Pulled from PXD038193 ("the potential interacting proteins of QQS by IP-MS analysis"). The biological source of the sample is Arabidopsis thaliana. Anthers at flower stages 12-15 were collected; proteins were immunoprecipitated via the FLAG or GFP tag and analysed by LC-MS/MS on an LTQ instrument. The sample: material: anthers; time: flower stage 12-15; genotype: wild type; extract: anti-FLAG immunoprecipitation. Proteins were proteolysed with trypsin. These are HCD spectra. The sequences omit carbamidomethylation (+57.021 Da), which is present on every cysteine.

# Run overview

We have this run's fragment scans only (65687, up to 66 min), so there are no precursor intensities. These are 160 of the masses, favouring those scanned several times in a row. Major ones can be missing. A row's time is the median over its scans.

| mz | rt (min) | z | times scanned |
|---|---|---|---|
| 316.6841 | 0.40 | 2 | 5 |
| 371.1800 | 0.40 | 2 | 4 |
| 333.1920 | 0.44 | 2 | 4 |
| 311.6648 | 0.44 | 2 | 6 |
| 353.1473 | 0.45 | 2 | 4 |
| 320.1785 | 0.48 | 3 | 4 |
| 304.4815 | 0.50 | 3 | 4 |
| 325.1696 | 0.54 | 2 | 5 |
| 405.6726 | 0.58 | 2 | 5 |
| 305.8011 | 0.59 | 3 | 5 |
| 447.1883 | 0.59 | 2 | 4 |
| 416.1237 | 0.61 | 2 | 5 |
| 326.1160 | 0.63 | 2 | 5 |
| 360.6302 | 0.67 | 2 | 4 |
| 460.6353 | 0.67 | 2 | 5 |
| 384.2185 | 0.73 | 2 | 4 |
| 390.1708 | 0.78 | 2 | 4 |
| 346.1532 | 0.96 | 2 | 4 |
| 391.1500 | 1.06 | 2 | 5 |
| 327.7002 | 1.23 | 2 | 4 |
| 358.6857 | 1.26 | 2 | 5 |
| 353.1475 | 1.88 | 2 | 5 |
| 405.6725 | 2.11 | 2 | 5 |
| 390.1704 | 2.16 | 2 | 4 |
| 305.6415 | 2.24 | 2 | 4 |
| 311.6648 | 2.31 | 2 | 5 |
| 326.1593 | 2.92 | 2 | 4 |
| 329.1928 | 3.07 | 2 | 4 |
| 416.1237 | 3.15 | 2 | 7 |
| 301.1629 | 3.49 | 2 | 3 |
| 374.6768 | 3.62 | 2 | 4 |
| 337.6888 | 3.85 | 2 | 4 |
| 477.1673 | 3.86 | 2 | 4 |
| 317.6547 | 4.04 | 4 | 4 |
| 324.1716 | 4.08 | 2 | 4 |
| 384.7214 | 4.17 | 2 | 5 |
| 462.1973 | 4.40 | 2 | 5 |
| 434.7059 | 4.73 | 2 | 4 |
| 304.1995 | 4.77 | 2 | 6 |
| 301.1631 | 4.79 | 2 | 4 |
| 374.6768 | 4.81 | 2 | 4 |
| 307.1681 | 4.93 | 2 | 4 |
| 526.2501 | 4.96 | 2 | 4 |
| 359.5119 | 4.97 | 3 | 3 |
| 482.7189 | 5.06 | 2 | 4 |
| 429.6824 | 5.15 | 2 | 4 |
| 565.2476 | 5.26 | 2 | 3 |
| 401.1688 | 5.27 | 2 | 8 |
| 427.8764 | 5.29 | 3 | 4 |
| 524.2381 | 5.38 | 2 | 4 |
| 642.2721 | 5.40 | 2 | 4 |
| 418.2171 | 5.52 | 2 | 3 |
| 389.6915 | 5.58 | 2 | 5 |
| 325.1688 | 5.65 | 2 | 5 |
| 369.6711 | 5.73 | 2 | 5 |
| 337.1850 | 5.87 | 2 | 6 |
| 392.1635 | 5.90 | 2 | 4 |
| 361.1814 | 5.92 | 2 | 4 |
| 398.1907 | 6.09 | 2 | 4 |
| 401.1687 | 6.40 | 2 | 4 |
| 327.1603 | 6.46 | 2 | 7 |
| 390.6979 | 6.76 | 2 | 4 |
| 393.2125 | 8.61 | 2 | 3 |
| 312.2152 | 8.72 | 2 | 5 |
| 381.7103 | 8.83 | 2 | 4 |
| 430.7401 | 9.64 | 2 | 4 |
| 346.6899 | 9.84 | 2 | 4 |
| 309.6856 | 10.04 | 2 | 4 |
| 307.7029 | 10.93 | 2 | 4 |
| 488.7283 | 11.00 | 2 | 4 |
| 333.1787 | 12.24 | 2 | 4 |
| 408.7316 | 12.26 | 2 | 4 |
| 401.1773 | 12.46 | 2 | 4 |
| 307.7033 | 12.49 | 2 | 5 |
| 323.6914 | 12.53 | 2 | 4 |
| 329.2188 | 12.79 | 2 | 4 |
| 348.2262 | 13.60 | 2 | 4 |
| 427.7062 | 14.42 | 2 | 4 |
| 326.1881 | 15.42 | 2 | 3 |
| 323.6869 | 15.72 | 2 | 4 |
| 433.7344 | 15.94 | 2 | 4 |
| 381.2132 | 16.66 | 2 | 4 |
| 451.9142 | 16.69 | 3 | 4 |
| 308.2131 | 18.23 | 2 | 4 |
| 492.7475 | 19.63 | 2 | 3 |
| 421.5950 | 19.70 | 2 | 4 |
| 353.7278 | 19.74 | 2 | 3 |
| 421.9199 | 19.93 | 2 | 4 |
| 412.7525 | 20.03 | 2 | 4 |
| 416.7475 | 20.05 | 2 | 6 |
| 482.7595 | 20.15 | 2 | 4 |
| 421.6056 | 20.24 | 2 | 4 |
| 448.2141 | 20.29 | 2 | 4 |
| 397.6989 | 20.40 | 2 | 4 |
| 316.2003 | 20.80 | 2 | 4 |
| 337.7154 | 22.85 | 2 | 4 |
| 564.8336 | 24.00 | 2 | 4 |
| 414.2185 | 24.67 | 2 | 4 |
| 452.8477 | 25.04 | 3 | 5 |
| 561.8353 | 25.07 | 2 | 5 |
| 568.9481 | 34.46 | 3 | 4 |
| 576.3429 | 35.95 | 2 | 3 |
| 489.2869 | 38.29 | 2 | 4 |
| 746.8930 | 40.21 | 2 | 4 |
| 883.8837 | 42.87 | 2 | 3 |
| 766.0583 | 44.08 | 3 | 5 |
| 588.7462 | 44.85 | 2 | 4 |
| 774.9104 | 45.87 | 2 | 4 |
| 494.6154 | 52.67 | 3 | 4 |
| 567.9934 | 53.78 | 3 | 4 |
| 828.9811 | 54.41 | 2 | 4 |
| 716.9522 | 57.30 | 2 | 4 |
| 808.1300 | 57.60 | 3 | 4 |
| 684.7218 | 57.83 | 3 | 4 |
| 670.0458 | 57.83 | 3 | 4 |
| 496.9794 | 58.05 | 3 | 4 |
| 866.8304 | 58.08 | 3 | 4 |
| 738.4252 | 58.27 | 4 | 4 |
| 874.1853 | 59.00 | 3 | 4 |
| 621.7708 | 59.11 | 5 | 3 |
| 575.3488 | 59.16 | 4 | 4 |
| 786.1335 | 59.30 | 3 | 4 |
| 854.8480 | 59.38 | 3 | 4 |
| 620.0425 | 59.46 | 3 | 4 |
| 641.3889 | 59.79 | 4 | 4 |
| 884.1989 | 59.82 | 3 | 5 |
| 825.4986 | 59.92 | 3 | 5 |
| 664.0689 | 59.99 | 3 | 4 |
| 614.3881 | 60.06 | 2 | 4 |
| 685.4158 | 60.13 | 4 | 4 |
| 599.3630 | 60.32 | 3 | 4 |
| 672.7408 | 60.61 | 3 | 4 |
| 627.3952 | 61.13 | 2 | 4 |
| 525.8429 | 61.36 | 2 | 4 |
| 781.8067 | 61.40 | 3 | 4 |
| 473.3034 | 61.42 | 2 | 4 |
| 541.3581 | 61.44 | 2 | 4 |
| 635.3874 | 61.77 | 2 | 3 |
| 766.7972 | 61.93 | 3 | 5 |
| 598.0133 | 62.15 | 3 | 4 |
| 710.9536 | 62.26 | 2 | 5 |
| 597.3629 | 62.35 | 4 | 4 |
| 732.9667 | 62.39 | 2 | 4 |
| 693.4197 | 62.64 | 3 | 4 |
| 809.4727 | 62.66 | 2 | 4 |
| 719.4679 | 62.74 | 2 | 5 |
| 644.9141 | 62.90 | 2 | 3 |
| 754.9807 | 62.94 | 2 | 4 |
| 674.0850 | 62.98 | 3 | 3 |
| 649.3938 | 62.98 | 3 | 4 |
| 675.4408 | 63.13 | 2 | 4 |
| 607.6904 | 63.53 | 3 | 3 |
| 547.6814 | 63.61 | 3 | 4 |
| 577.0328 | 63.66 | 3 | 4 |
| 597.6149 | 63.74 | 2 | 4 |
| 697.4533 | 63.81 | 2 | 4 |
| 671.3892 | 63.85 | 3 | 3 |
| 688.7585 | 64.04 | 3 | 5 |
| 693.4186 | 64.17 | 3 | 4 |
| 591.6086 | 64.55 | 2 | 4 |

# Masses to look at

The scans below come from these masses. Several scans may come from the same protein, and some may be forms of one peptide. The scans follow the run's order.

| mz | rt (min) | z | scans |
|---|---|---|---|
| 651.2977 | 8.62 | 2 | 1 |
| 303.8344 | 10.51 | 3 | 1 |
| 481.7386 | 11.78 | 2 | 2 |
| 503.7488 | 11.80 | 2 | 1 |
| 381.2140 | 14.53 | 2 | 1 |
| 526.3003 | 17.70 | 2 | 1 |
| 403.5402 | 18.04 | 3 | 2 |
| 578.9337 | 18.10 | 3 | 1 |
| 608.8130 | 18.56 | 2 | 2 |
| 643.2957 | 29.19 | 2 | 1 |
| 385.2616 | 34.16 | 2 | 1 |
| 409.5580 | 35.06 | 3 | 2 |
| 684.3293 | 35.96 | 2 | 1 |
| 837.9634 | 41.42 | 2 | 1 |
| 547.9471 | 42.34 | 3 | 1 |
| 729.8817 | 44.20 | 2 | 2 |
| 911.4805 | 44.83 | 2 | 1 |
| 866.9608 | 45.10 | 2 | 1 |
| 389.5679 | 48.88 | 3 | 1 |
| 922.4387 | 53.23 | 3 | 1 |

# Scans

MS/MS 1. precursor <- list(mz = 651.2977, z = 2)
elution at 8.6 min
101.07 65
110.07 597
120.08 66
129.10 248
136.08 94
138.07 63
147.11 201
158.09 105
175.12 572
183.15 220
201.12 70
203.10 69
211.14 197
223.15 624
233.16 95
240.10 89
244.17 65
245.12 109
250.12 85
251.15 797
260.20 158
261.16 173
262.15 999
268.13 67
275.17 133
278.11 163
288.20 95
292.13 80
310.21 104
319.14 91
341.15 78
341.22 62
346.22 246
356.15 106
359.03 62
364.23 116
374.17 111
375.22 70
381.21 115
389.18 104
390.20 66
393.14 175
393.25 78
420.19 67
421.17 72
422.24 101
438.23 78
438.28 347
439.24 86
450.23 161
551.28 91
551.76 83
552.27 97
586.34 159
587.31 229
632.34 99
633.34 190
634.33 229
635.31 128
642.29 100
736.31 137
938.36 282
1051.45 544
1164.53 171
Proposed peptides:
- HLISDQCTGDR (99%)
Fragment assignments:
* 101.07 = imm(Q)
* 110.07 = imm(H)
* 158.09 = y1-NH3+
* 175.12 = y1+
* 223.15 = a2+
* 251.15 = b2+
* 346.22 = b3-H2O+
* 364.23 = b3+
* 642.29 = precursor-H2O++
* 736.31 = y6+
* 938.36 = y8+
* 1051.45 = y9+
* 1164.53 = y10+

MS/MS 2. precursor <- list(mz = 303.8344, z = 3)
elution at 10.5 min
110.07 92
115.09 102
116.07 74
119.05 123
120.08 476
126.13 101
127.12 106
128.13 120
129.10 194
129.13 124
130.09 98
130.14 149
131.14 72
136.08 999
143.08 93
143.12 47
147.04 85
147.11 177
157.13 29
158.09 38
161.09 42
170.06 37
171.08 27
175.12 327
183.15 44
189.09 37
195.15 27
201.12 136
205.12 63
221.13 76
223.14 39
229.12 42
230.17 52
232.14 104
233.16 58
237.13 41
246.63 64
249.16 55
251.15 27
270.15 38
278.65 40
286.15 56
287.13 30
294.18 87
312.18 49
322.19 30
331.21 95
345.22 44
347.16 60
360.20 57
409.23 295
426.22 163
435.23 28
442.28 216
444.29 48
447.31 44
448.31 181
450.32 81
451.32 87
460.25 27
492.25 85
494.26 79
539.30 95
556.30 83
Proposed peptides:
- AADLLGHGR (98%)
Fragment assignments:
* 110.07 = imm(H)
* 115.09 = a2+
* 143.08 = b2+
* 158.09 = y1-NH3+
* 175.12 = y1+
* 232.14 = y2+
* 270.15 = y5++
* 426.22 = y4+
* 539.30 = y5+

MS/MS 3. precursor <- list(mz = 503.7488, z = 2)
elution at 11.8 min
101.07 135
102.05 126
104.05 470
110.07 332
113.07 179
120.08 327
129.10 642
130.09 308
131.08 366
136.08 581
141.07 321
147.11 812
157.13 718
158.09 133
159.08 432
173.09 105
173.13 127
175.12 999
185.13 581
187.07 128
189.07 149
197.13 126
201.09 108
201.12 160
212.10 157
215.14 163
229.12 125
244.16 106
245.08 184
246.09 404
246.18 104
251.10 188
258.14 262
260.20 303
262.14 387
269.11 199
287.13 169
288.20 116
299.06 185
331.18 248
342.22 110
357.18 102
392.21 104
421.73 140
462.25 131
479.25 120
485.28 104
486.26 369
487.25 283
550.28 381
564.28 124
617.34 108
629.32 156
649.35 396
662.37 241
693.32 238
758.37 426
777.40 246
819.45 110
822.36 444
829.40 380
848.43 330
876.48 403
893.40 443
Proposed peptides:
- IAEEEM(+15.99)LR (95%)
Fragment assignments:
* 102.05 = imm(E)
* 104.05 = imm(M)
* 157.13 = a2+
* 158.09 = y1-NH3+
* 175.12 = y1+
* 185.13 = b2+
* 288.20 = y2+
* 564.28 = y4+
* 629.32 = y5-CH4SO+
* 693.32 = y5+
* 758.37 = y6-CH4SO+
* 822.36 = y6+
* 829.40 = y7-CH4SO+
* 893.40 = y7+
Likely co-fragmented peptide: MGGLVASSGTK (2+, m/z 504.27): y1+ 147.11, b2+ 189.07, b3+ 246.09, y4+ 392.21, y5+ 479.25, y6+ 550.28, y7+ 649.35, y9+ 819.45, y10+ 876.48

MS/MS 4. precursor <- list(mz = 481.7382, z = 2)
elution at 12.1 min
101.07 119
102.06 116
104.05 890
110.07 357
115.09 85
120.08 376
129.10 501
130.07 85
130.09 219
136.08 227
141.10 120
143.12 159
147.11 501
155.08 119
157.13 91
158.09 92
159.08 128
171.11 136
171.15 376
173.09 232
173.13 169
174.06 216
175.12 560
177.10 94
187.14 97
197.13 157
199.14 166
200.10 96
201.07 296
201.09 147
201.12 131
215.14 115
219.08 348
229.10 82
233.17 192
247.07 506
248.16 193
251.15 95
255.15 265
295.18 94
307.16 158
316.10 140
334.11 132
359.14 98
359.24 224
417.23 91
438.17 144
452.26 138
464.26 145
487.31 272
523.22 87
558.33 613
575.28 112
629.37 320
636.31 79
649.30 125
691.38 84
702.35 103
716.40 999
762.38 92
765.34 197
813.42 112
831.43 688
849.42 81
Proposed peptides:
- MDSAAQALR (99%)
Fragment assignments:
* 101.07 = imm(Q)
* 104.05 = imm(M)
* 158.09 = y1-NH3+
* 159.08 = internal SA
* 175.12 = y1+
* 200.10 = internal AQ
* 219.08 = a2+
* 247.07 = b2+
* 316.10 = b3-H2O+
* 334.11 = b3+
* 359.24 = y3+
* 558.33 = y5+
* 629.37 = y6+
* 716.40 = y7+
* 813.42 = y8-H2O+
* 831.43 = y8+

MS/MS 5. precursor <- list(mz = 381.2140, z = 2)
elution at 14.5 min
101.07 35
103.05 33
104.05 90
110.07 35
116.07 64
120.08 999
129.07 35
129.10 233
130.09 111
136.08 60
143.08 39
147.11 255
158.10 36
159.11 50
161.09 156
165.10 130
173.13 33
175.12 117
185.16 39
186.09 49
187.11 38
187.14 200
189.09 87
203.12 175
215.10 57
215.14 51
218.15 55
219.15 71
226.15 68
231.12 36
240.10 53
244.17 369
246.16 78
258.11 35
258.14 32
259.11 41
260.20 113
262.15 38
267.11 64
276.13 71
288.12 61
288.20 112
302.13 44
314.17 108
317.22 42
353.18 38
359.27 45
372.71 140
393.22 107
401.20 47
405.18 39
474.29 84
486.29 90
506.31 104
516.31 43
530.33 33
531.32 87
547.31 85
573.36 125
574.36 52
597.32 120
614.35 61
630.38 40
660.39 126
Proposed peptides:
- MVVDVAK (90%)
Fragment assignments:
* 104.05 = imm(M)
* 129.10 = y1-H2O+
* 130.09 = y1-NH3+
* 147.11 = y1+
* 203.12 = a2+
* 218.15 = y2+
* 231.12 = b2+
* 317.22 = y3+
* 531.32 = y5+
* 630.38 = y6+

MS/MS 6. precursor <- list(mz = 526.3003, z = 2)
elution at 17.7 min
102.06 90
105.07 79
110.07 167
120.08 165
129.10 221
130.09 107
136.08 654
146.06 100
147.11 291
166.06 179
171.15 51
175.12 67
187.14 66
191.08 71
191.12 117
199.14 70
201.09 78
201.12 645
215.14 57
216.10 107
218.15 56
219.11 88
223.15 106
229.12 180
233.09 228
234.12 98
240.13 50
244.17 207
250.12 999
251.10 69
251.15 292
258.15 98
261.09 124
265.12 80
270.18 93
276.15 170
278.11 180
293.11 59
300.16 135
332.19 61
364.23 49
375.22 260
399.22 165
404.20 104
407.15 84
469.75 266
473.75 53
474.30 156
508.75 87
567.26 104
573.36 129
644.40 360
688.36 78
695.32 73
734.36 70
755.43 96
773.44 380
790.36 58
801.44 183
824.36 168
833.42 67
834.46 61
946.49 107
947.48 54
Proposed peptides:
- IHLDQLNAK (99%)
Fragment assignments:
* 110.07 = imm(H)
* 129.10 = y1-H2O+
* 130.09 = y1-NH3+
* 147.11 = y1+
* 201.12 = y2-NH3+
* 218.15 = y2+
* 223.15 = a2+
* 240.13 = b4++
* 251.15 = b2+
* 332.19 = y3+
* 364.23 = b3+
* 469.75 = y8++
* 688.36 = y6+
* 801.44 = y7+

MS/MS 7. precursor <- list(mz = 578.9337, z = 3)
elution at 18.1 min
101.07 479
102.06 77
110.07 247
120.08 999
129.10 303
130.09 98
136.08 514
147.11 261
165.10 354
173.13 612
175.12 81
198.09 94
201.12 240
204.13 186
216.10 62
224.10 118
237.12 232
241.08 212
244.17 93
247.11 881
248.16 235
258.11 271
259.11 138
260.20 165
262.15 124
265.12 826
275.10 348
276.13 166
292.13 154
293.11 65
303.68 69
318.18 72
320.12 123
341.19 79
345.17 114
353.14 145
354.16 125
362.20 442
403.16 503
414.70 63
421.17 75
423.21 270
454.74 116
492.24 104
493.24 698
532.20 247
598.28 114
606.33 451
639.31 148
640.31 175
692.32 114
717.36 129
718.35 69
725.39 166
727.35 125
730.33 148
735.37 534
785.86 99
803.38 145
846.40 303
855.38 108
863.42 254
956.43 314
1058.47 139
Proposed peptides:
- FQTYTETHWEAHGK (90%)
Fragment assignments:
* 101.07 = imm(Q)
* 102.06 = imm(E)
* 110.07 = imm(H)
* 120.08 = imm(F)
* 129.10 = y1-H2O+
* 130.09 = y1-NH3+
* 136.08 = imm(Y)
* 147.11 = y1+
* 204.13 = y2+
* 259.11 = b2-NH3+
* 276.13 = b2+
* 341.19 = y3+
* 598.28 = y10++
* 727.35 = y6+
* 730.33 = y12++
* 846.40 = y7-H2O+

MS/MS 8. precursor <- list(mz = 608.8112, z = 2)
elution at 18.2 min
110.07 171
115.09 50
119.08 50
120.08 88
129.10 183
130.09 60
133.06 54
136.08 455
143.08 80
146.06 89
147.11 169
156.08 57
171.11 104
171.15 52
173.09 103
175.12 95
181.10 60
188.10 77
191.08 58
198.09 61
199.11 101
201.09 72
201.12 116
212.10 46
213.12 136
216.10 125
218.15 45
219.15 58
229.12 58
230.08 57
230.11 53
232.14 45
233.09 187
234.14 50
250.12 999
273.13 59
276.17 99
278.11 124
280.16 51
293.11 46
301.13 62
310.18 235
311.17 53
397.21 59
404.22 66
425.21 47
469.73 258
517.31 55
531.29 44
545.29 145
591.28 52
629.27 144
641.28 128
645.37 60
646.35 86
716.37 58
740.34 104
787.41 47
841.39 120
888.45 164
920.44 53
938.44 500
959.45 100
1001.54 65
Proposed peptides:
- NTLNEQLASAR (90%)
Fragment assignments:
* 175.12 = y1+
* 188.10 = a2+
* 198.09 = b2-H2O+
* 216.10 = b2+
* 311.17 = b3-H2O+
* 404.22 = y4+
* 517.31 = y5+
* 645.37 = y6+
* 888.45 = y8+
* 1001.54 = y9+
Likely co-fragmented peptide: NYPTVSEDYK (2+, m/z 608.28): y1+ 147.11, b2+ 278.11, y2+ 310.18, y5+ 641.28, y6+ 740.34, y7+ 841.39, y8+ 938.44

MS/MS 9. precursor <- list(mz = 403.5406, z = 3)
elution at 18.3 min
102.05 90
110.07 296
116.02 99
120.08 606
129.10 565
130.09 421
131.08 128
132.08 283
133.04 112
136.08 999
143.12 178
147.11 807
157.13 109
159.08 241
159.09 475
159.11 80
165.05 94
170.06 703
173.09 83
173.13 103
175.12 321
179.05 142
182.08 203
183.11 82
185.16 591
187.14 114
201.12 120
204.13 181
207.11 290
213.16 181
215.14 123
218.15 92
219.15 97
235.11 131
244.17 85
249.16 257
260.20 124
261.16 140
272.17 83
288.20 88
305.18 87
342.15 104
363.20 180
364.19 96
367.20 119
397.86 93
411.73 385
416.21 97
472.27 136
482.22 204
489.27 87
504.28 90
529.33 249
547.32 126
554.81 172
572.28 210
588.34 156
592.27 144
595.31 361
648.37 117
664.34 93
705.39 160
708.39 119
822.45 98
Proposed peptides:
- WAEPHVENVK (99%)
Fragment assignments:
* 102.05 = imm(E)
* 110.07 = imm(H)
* 129.10 = y1-H2O+
* 130.09 = y1-NH3+
* 147.11 = y1+
* 159.09 = imm(W)
* 363.20 = y6++
* 397.86 = precursor-NH3+++
* 411.73 = y7++
* 482.22 = b8++
* 489.27 = y4+
* 588.34 = y5+
* 822.45 = y7+

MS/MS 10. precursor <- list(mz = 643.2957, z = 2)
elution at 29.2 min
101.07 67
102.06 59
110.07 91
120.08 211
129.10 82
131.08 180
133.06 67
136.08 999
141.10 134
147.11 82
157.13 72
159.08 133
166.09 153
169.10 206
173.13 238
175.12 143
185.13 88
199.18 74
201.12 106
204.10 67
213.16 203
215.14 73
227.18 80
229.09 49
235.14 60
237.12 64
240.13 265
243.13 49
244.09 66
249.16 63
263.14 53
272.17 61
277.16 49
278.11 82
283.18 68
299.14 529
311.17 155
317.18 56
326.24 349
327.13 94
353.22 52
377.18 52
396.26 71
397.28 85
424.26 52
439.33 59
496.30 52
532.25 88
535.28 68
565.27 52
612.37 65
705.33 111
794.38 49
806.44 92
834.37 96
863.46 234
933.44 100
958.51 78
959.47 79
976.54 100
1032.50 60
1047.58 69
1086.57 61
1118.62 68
Proposed peptides:
- YYNAEIHSAAF (50%)
- anything else (50%)
Fragment assignments:
* 102.06 = imm(E)
* 110.07 = imm(H)
* 120.08 = imm(F)
* 136.08 = imm(Y)
* 166.09 = y1+
* 237.12 = y2+
* 299.14 = a2+
* 327.13 = b2+
* 377.18 = y4-H2O+
* 532.25 = y5+
* 959.47 = y9+

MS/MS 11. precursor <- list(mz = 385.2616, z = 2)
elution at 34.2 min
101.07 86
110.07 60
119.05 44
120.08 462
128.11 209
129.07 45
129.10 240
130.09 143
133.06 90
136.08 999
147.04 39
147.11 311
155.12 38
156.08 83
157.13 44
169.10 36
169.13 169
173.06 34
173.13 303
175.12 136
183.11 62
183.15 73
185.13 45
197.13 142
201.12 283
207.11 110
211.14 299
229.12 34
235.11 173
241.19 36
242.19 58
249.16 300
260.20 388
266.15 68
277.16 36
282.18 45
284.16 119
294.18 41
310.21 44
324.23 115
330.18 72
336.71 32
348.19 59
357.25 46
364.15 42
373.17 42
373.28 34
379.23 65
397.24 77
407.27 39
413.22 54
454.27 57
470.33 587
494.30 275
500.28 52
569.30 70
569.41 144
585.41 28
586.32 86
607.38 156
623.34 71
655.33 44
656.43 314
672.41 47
Proposed peptides:
- LSVPLIK (99%)
Fragment assignments:
* 129.10 = y1-H2O+
* 130.09 = y1-NH3+
* 147.11 = y1+
* 173.13 = a2+
* 183.11 = b2-H2O+
* 201.12 = b2+
* 242.19 = y2-H2O+
* 260.20 = y2+
* 266.15 = internal SVP-H2O
* 282.18 = b3-H2O+
* 284.16 = internal SVP
* 310.21 = internal VPL
* 324.23 = internal PLI
* 373.28 = y3+
* 379.23 = b4-H2O+
* 397.24 = b4+
* 470.33 = y4+
* 656.43 = y6+

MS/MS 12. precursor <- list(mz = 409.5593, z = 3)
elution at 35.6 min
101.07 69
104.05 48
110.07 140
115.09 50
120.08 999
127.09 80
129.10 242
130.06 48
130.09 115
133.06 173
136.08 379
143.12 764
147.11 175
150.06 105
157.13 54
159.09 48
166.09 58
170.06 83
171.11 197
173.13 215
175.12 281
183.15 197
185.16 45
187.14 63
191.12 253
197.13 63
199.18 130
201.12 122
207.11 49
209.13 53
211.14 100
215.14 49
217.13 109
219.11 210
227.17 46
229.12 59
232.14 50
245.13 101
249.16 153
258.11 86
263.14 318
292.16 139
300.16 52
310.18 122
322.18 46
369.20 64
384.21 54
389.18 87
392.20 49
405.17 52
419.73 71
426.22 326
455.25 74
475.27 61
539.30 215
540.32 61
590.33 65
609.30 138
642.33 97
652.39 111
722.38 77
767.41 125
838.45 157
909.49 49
Relative to scan 2, the neutral mass is about 317.17 Da heavier. Shared peaks include that scan's y1+, y2+, y4+ and y5+.
Proposed peptides:
- AVFAADLLGHGR (99%)
Fragment assignments:
* 110.07 = imm(H)
* 120.08 = imm(F)
* 143.12 = a2+
* 171.11 = b2+
* 175.12 = y1+
* 191.12 = internal FA-CO
* 199.18 = internal LL-CO
* 201.12 = internal DL-CO
* 219.11 = internal FA
* 227.17 = internal LL
* 229.12 = internal DL
* 232.14 = y2+
* 258.11 = internal AAD
* 300.16 = internal ADL
* 369.20 = y3+
* 384.21 = y7++
* 419.73 = y8++
* 426.22 = y4+
* 455.25 = y9++
* 539.30 = y5+
* 652.39 = y6+
* 767.41 = y7+
* 838.45 = y8+
* 909.49 = y9+

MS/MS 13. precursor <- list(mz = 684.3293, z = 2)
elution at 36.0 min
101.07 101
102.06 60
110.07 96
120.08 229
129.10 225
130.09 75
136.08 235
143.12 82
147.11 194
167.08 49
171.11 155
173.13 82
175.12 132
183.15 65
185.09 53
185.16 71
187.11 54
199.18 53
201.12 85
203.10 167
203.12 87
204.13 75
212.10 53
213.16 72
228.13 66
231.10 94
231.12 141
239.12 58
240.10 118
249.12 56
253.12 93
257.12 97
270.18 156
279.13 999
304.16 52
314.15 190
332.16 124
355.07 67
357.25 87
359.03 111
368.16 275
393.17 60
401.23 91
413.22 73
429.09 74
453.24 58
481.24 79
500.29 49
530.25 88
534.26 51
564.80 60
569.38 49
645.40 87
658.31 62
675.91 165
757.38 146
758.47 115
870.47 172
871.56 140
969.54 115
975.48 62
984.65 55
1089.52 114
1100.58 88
Proposed peptides: none found

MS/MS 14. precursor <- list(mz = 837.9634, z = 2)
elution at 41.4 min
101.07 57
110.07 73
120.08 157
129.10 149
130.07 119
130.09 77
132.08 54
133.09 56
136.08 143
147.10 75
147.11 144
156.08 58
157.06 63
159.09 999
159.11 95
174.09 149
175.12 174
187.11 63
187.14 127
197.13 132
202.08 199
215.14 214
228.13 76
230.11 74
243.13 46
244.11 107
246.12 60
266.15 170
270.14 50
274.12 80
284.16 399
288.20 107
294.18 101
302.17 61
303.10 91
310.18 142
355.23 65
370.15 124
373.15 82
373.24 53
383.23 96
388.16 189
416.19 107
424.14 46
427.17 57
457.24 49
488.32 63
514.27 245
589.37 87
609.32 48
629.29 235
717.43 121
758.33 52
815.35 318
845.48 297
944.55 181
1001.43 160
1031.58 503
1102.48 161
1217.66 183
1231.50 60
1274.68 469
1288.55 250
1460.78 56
Proposed peptides:
- LTSVGWSVQQTTVLR (99%)
Fragment assignments:
* 101.07 = imm(Q)
* 159.09 = imm(W)
* 159.11 = internal SV-CO
* 175.12 = y1+
* 187.11 = internal SV
* 187.14 = a2+
* 197.13 = b2-H2O+
* 215.14 = b2+
* 228.13 = internal VQ
* 230.11 = internal QT
* 246.12 = internal WS-CO
* 274.12 = internal WS
* 284.16 = b3-H2O+
* 288.20 = y2+
* 302.17 = b3+
* 383.23 = b4-H2O+
* 457.24 = internal VQQT
* 488.32 = y4+
* 589.37 = y5+
* 717.43 = y6+
* 845.48 = y7+
* 944.55 = y8+
* 1031.58 = y9+
* 1217.66 = y10+
* 1274.68 = y11+
* 1460.78 = y13+

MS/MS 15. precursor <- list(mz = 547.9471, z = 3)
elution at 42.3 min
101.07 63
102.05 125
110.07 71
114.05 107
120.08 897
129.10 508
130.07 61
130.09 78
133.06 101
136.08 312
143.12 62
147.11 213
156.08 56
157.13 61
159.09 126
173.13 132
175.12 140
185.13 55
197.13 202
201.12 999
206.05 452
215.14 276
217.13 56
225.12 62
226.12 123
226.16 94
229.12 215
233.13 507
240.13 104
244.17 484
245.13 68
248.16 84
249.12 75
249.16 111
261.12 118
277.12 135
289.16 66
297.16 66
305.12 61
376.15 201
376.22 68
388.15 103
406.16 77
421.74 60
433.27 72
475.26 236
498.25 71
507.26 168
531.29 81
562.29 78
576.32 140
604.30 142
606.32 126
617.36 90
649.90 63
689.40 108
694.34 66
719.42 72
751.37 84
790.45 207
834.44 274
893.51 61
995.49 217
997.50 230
Proposed peptides:
- ELFEKPFFESVNR (99%)
Fragment assignments:
* 102.05 = a1+
* 120.08 = imm(F)
* 175.12 = y1+
* 215.14 = a2+
* 225.12 = b2-H2O+
* 289.16 = y2+
* 475.26 = y4+
* 498.25 = y8++
* 562.29 = y9++
* 604.30 = y5+
* 751.37 = y6+
* 995.49 = y8+

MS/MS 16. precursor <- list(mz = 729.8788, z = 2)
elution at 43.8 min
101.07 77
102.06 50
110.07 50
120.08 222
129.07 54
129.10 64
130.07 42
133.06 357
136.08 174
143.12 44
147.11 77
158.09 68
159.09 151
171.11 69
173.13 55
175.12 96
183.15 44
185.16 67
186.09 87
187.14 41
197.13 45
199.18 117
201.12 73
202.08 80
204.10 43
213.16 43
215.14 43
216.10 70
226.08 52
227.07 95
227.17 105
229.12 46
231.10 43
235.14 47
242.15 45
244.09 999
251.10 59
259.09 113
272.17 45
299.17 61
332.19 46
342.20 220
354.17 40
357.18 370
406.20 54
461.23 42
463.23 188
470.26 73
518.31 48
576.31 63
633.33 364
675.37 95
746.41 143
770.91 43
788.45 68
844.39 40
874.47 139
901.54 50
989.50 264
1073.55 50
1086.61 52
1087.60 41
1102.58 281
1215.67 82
Proposed peptides:
- DQILDQLGLGGSSR (99%)
Fragment assignments:
* 101.07 = imm(Q)
* 143.12 = internal LG-CO
* 158.09 = y1-NH3+
* 171.11 = internal LG
* 175.12 = y1+
* 199.18 = internal IL-CO
* 201.12 = internal LD-CO
* 202.08 = internal GGS
* 216.10 = a2+
* 226.08 = b2-H2O+
* 227.07 = b2-NH3+
* 227.17 = internal IL
* 229.12 = internal LD
* 242.15 = internal QI
* 244.09 = b2+
* 299.17 = internal QLG
* 342.20 = internal ILD
* 357.18 = b3+
* 406.20 = y4+
* 463.23 = y5+
* 470.26 = b4+
* 576.31 = y6+
* 633.33 = y7+
* 746.41 = y8+
* 874.47 = y9+
* 989.50 = y10+
* 1102.58 = y11+
* 1215.67 = y12+

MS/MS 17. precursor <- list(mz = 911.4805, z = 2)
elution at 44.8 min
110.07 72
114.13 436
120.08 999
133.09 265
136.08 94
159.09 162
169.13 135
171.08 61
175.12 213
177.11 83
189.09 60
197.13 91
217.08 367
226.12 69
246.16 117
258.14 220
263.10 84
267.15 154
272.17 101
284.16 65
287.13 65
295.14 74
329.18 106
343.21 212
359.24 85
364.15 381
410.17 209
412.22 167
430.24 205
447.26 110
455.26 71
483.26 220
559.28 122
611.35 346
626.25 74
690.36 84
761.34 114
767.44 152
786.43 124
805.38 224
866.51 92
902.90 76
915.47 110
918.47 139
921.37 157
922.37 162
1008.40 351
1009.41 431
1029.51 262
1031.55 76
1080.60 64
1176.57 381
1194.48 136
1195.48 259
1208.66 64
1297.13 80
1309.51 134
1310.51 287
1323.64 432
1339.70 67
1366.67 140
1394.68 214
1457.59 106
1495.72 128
Proposed peptides:
- PVSQAMQDVVGVPEIPR (99%)
Fragment assignments:
* 169.13 = a2+
* 175.12 = y1+
* 197.13 = b2+
* 272.17 = y2+
* 284.16 = b3+
* 412.22 = b4+
* 455.26 = a5+
* 483.26 = b5+
* 611.35 = y5+
* 767.44 = y7+
* 866.51 = y8+
* 1080.60 = y10+
* 1208.66 = y11+
* 1339.70 = y12+

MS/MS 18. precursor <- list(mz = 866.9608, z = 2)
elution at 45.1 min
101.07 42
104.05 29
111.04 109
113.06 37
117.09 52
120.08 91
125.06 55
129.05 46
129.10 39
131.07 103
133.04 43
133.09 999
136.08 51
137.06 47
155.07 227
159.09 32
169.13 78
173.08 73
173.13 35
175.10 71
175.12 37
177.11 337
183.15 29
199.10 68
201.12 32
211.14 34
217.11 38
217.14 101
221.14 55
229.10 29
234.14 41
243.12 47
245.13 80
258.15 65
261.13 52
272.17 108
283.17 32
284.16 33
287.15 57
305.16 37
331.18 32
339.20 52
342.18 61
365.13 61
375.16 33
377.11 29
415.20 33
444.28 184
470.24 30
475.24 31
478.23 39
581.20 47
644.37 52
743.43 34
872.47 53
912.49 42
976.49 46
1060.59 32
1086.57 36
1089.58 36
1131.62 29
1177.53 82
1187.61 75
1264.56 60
Proposed peptides:
- LMTSLTDVEVAEPLSK (99%)
Fragment assignments:
* 104.05 = imm(M)
* 129.10 = y1-H2O+
* 217.14 = a2+
* 234.14 = y2+
* 245.13 = b2+
* 415.20 = b4-H2O+
* 444.28 = y4+
* 644.37 = y6+
* 743.43 = y7+
* 872.47 = y8+
* 1086.57 = y10+
* 1187.61 = y11+

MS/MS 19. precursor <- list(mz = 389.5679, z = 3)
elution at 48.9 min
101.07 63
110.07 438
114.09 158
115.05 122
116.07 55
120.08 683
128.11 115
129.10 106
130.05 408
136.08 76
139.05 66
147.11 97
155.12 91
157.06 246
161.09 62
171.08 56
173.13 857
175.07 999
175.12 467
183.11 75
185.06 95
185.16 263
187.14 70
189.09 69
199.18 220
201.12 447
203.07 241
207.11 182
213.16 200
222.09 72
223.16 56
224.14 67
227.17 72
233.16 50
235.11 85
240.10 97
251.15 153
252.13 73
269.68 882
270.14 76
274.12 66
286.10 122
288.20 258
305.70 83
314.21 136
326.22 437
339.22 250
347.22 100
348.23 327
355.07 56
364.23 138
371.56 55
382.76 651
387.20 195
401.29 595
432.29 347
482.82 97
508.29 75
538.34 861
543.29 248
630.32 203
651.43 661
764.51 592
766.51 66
Proposed peptides:
- DSTVLLHLLR (99%)
Fragment assignments:
* 110.07 = imm(H)
* 161.09 = internal ST-CO
* 171.08 = internal ST-H2O
* 173.13 = internal TV-CO
* 175.07 = a2+
* 175.12 = y1+
* 183.11 = internal TV-H2O
* 185.06 = b2-H2O+
* 185.16 = internal VL-CO
* 189.09 = internal ST
* 199.18 = internal LL-CO
* 201.12 = internal TV
* 203.07 = b2+
* 213.16 = internal VL
* 223.16 = internal LH-CO
* 227.17 = internal LL
* 251.15 = internal LH
* 269.68 = y4++
* 286.10 = b3-H2O+
* 288.20 = y2+
* 314.21 = internal TVL
* 326.22 = y5++
* 364.23 = internal LLH
* 382.76 = y6++
* 401.29 = y3+
* 432.29 = y7++
* 482.82 = y8++
* 538.34 = y4+
* 651.43 = y5+
* 764.51 = y6+

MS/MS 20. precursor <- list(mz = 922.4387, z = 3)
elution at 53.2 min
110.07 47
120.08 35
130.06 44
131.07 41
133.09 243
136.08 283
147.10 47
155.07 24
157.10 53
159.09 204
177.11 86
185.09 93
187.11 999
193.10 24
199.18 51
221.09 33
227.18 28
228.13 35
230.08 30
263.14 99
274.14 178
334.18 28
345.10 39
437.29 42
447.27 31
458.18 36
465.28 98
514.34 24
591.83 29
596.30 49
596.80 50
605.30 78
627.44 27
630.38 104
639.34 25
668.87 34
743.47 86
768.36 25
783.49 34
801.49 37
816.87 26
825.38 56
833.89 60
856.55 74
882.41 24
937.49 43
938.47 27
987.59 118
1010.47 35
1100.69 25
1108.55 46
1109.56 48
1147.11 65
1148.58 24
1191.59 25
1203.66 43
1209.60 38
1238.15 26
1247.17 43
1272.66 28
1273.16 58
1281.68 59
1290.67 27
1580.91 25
Proposed peptides: unknown

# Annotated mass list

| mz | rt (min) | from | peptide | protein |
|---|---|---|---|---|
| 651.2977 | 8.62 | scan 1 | HLISDQCTGDR | FAD synthase (A0A5S9Y1A7) |
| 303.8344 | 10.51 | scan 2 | AADLLGHGR | CSE |
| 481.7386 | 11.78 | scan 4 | MDSAAQALR | a variant or close relative of FAD synthase (A0A5S9Y1A7) |
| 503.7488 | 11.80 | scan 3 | IAEEEM(+15.99)LR | hypothetical protein (A0A7G2F590) |
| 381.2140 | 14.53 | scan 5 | MVVDVAK | SPDSYN2 |
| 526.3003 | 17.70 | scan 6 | IHLDQLNAK | hypothetical protein (A0A7G2F590) |
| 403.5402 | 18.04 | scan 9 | WAEPHVENVK | hypothetical protein (A0A7G2F590) |
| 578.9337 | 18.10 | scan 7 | FQTYTETHWEAHGK | hypothetical protein (A0A7G2F590) |
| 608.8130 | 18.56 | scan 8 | NTLNEQLASAR | TOL5 |
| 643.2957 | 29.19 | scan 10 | YYNAEIHSAAF (uncertain) | SPDSYN2, if the peptide is right |
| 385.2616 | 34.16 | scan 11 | LSVPLIK | FAD synthase (A0A5S9Y1A7) |
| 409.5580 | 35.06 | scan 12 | AVFAADLLGHGR | CSE |
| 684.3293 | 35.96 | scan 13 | not assigned | - |
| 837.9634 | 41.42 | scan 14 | LTSVGWSVQQTTVLR | FAD synthase (A0A5S9Y1A7) |
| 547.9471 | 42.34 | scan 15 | ELFEKPFFESVNR | SPDSYN2 |
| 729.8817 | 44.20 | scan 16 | DQILDQLGLGGSSR | SEC23E |
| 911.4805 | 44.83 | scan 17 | PVSQAMQDVVGVPEIPR | hypothetical protein (A0A178UX40) |
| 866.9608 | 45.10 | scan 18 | LMTSLTDVEVAEPLSK | FAD synthase (A0A5S9Y1A7) |
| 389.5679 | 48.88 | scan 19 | DSTVLLHLLR | FAD synthase (A0A5S9Y1A7) |
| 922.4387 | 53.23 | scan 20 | not assigned | - |

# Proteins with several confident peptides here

- Scans 1, 4, 11, 14, 18 and 19: 6 peptides of FAD synthase (C24_LOCUS21036, A0A5S9Y1A7) or of its close relatives.
- Scans 2 and 12: 2 peptides of Caffeoylshikimate esterase (CSE, Q9C942). These scans cover residues 94-105 of its 332 residues.
- Scans 3, 6, 7 and 9: 4 peptides of hypothetical protein (AT9943_LOCUS17204, A0A7G2F590). These scans cover residues 41-49, 179-186, 217-230 and 250-259 of its 437 residues.
- Scans 5 and 15: 2 peptides of Spermidine synthase 2 (SPDSYN2, O48661). These scans cover residues 159-165 and 215-227 of its 340 residues. Scan 10 may belong here too.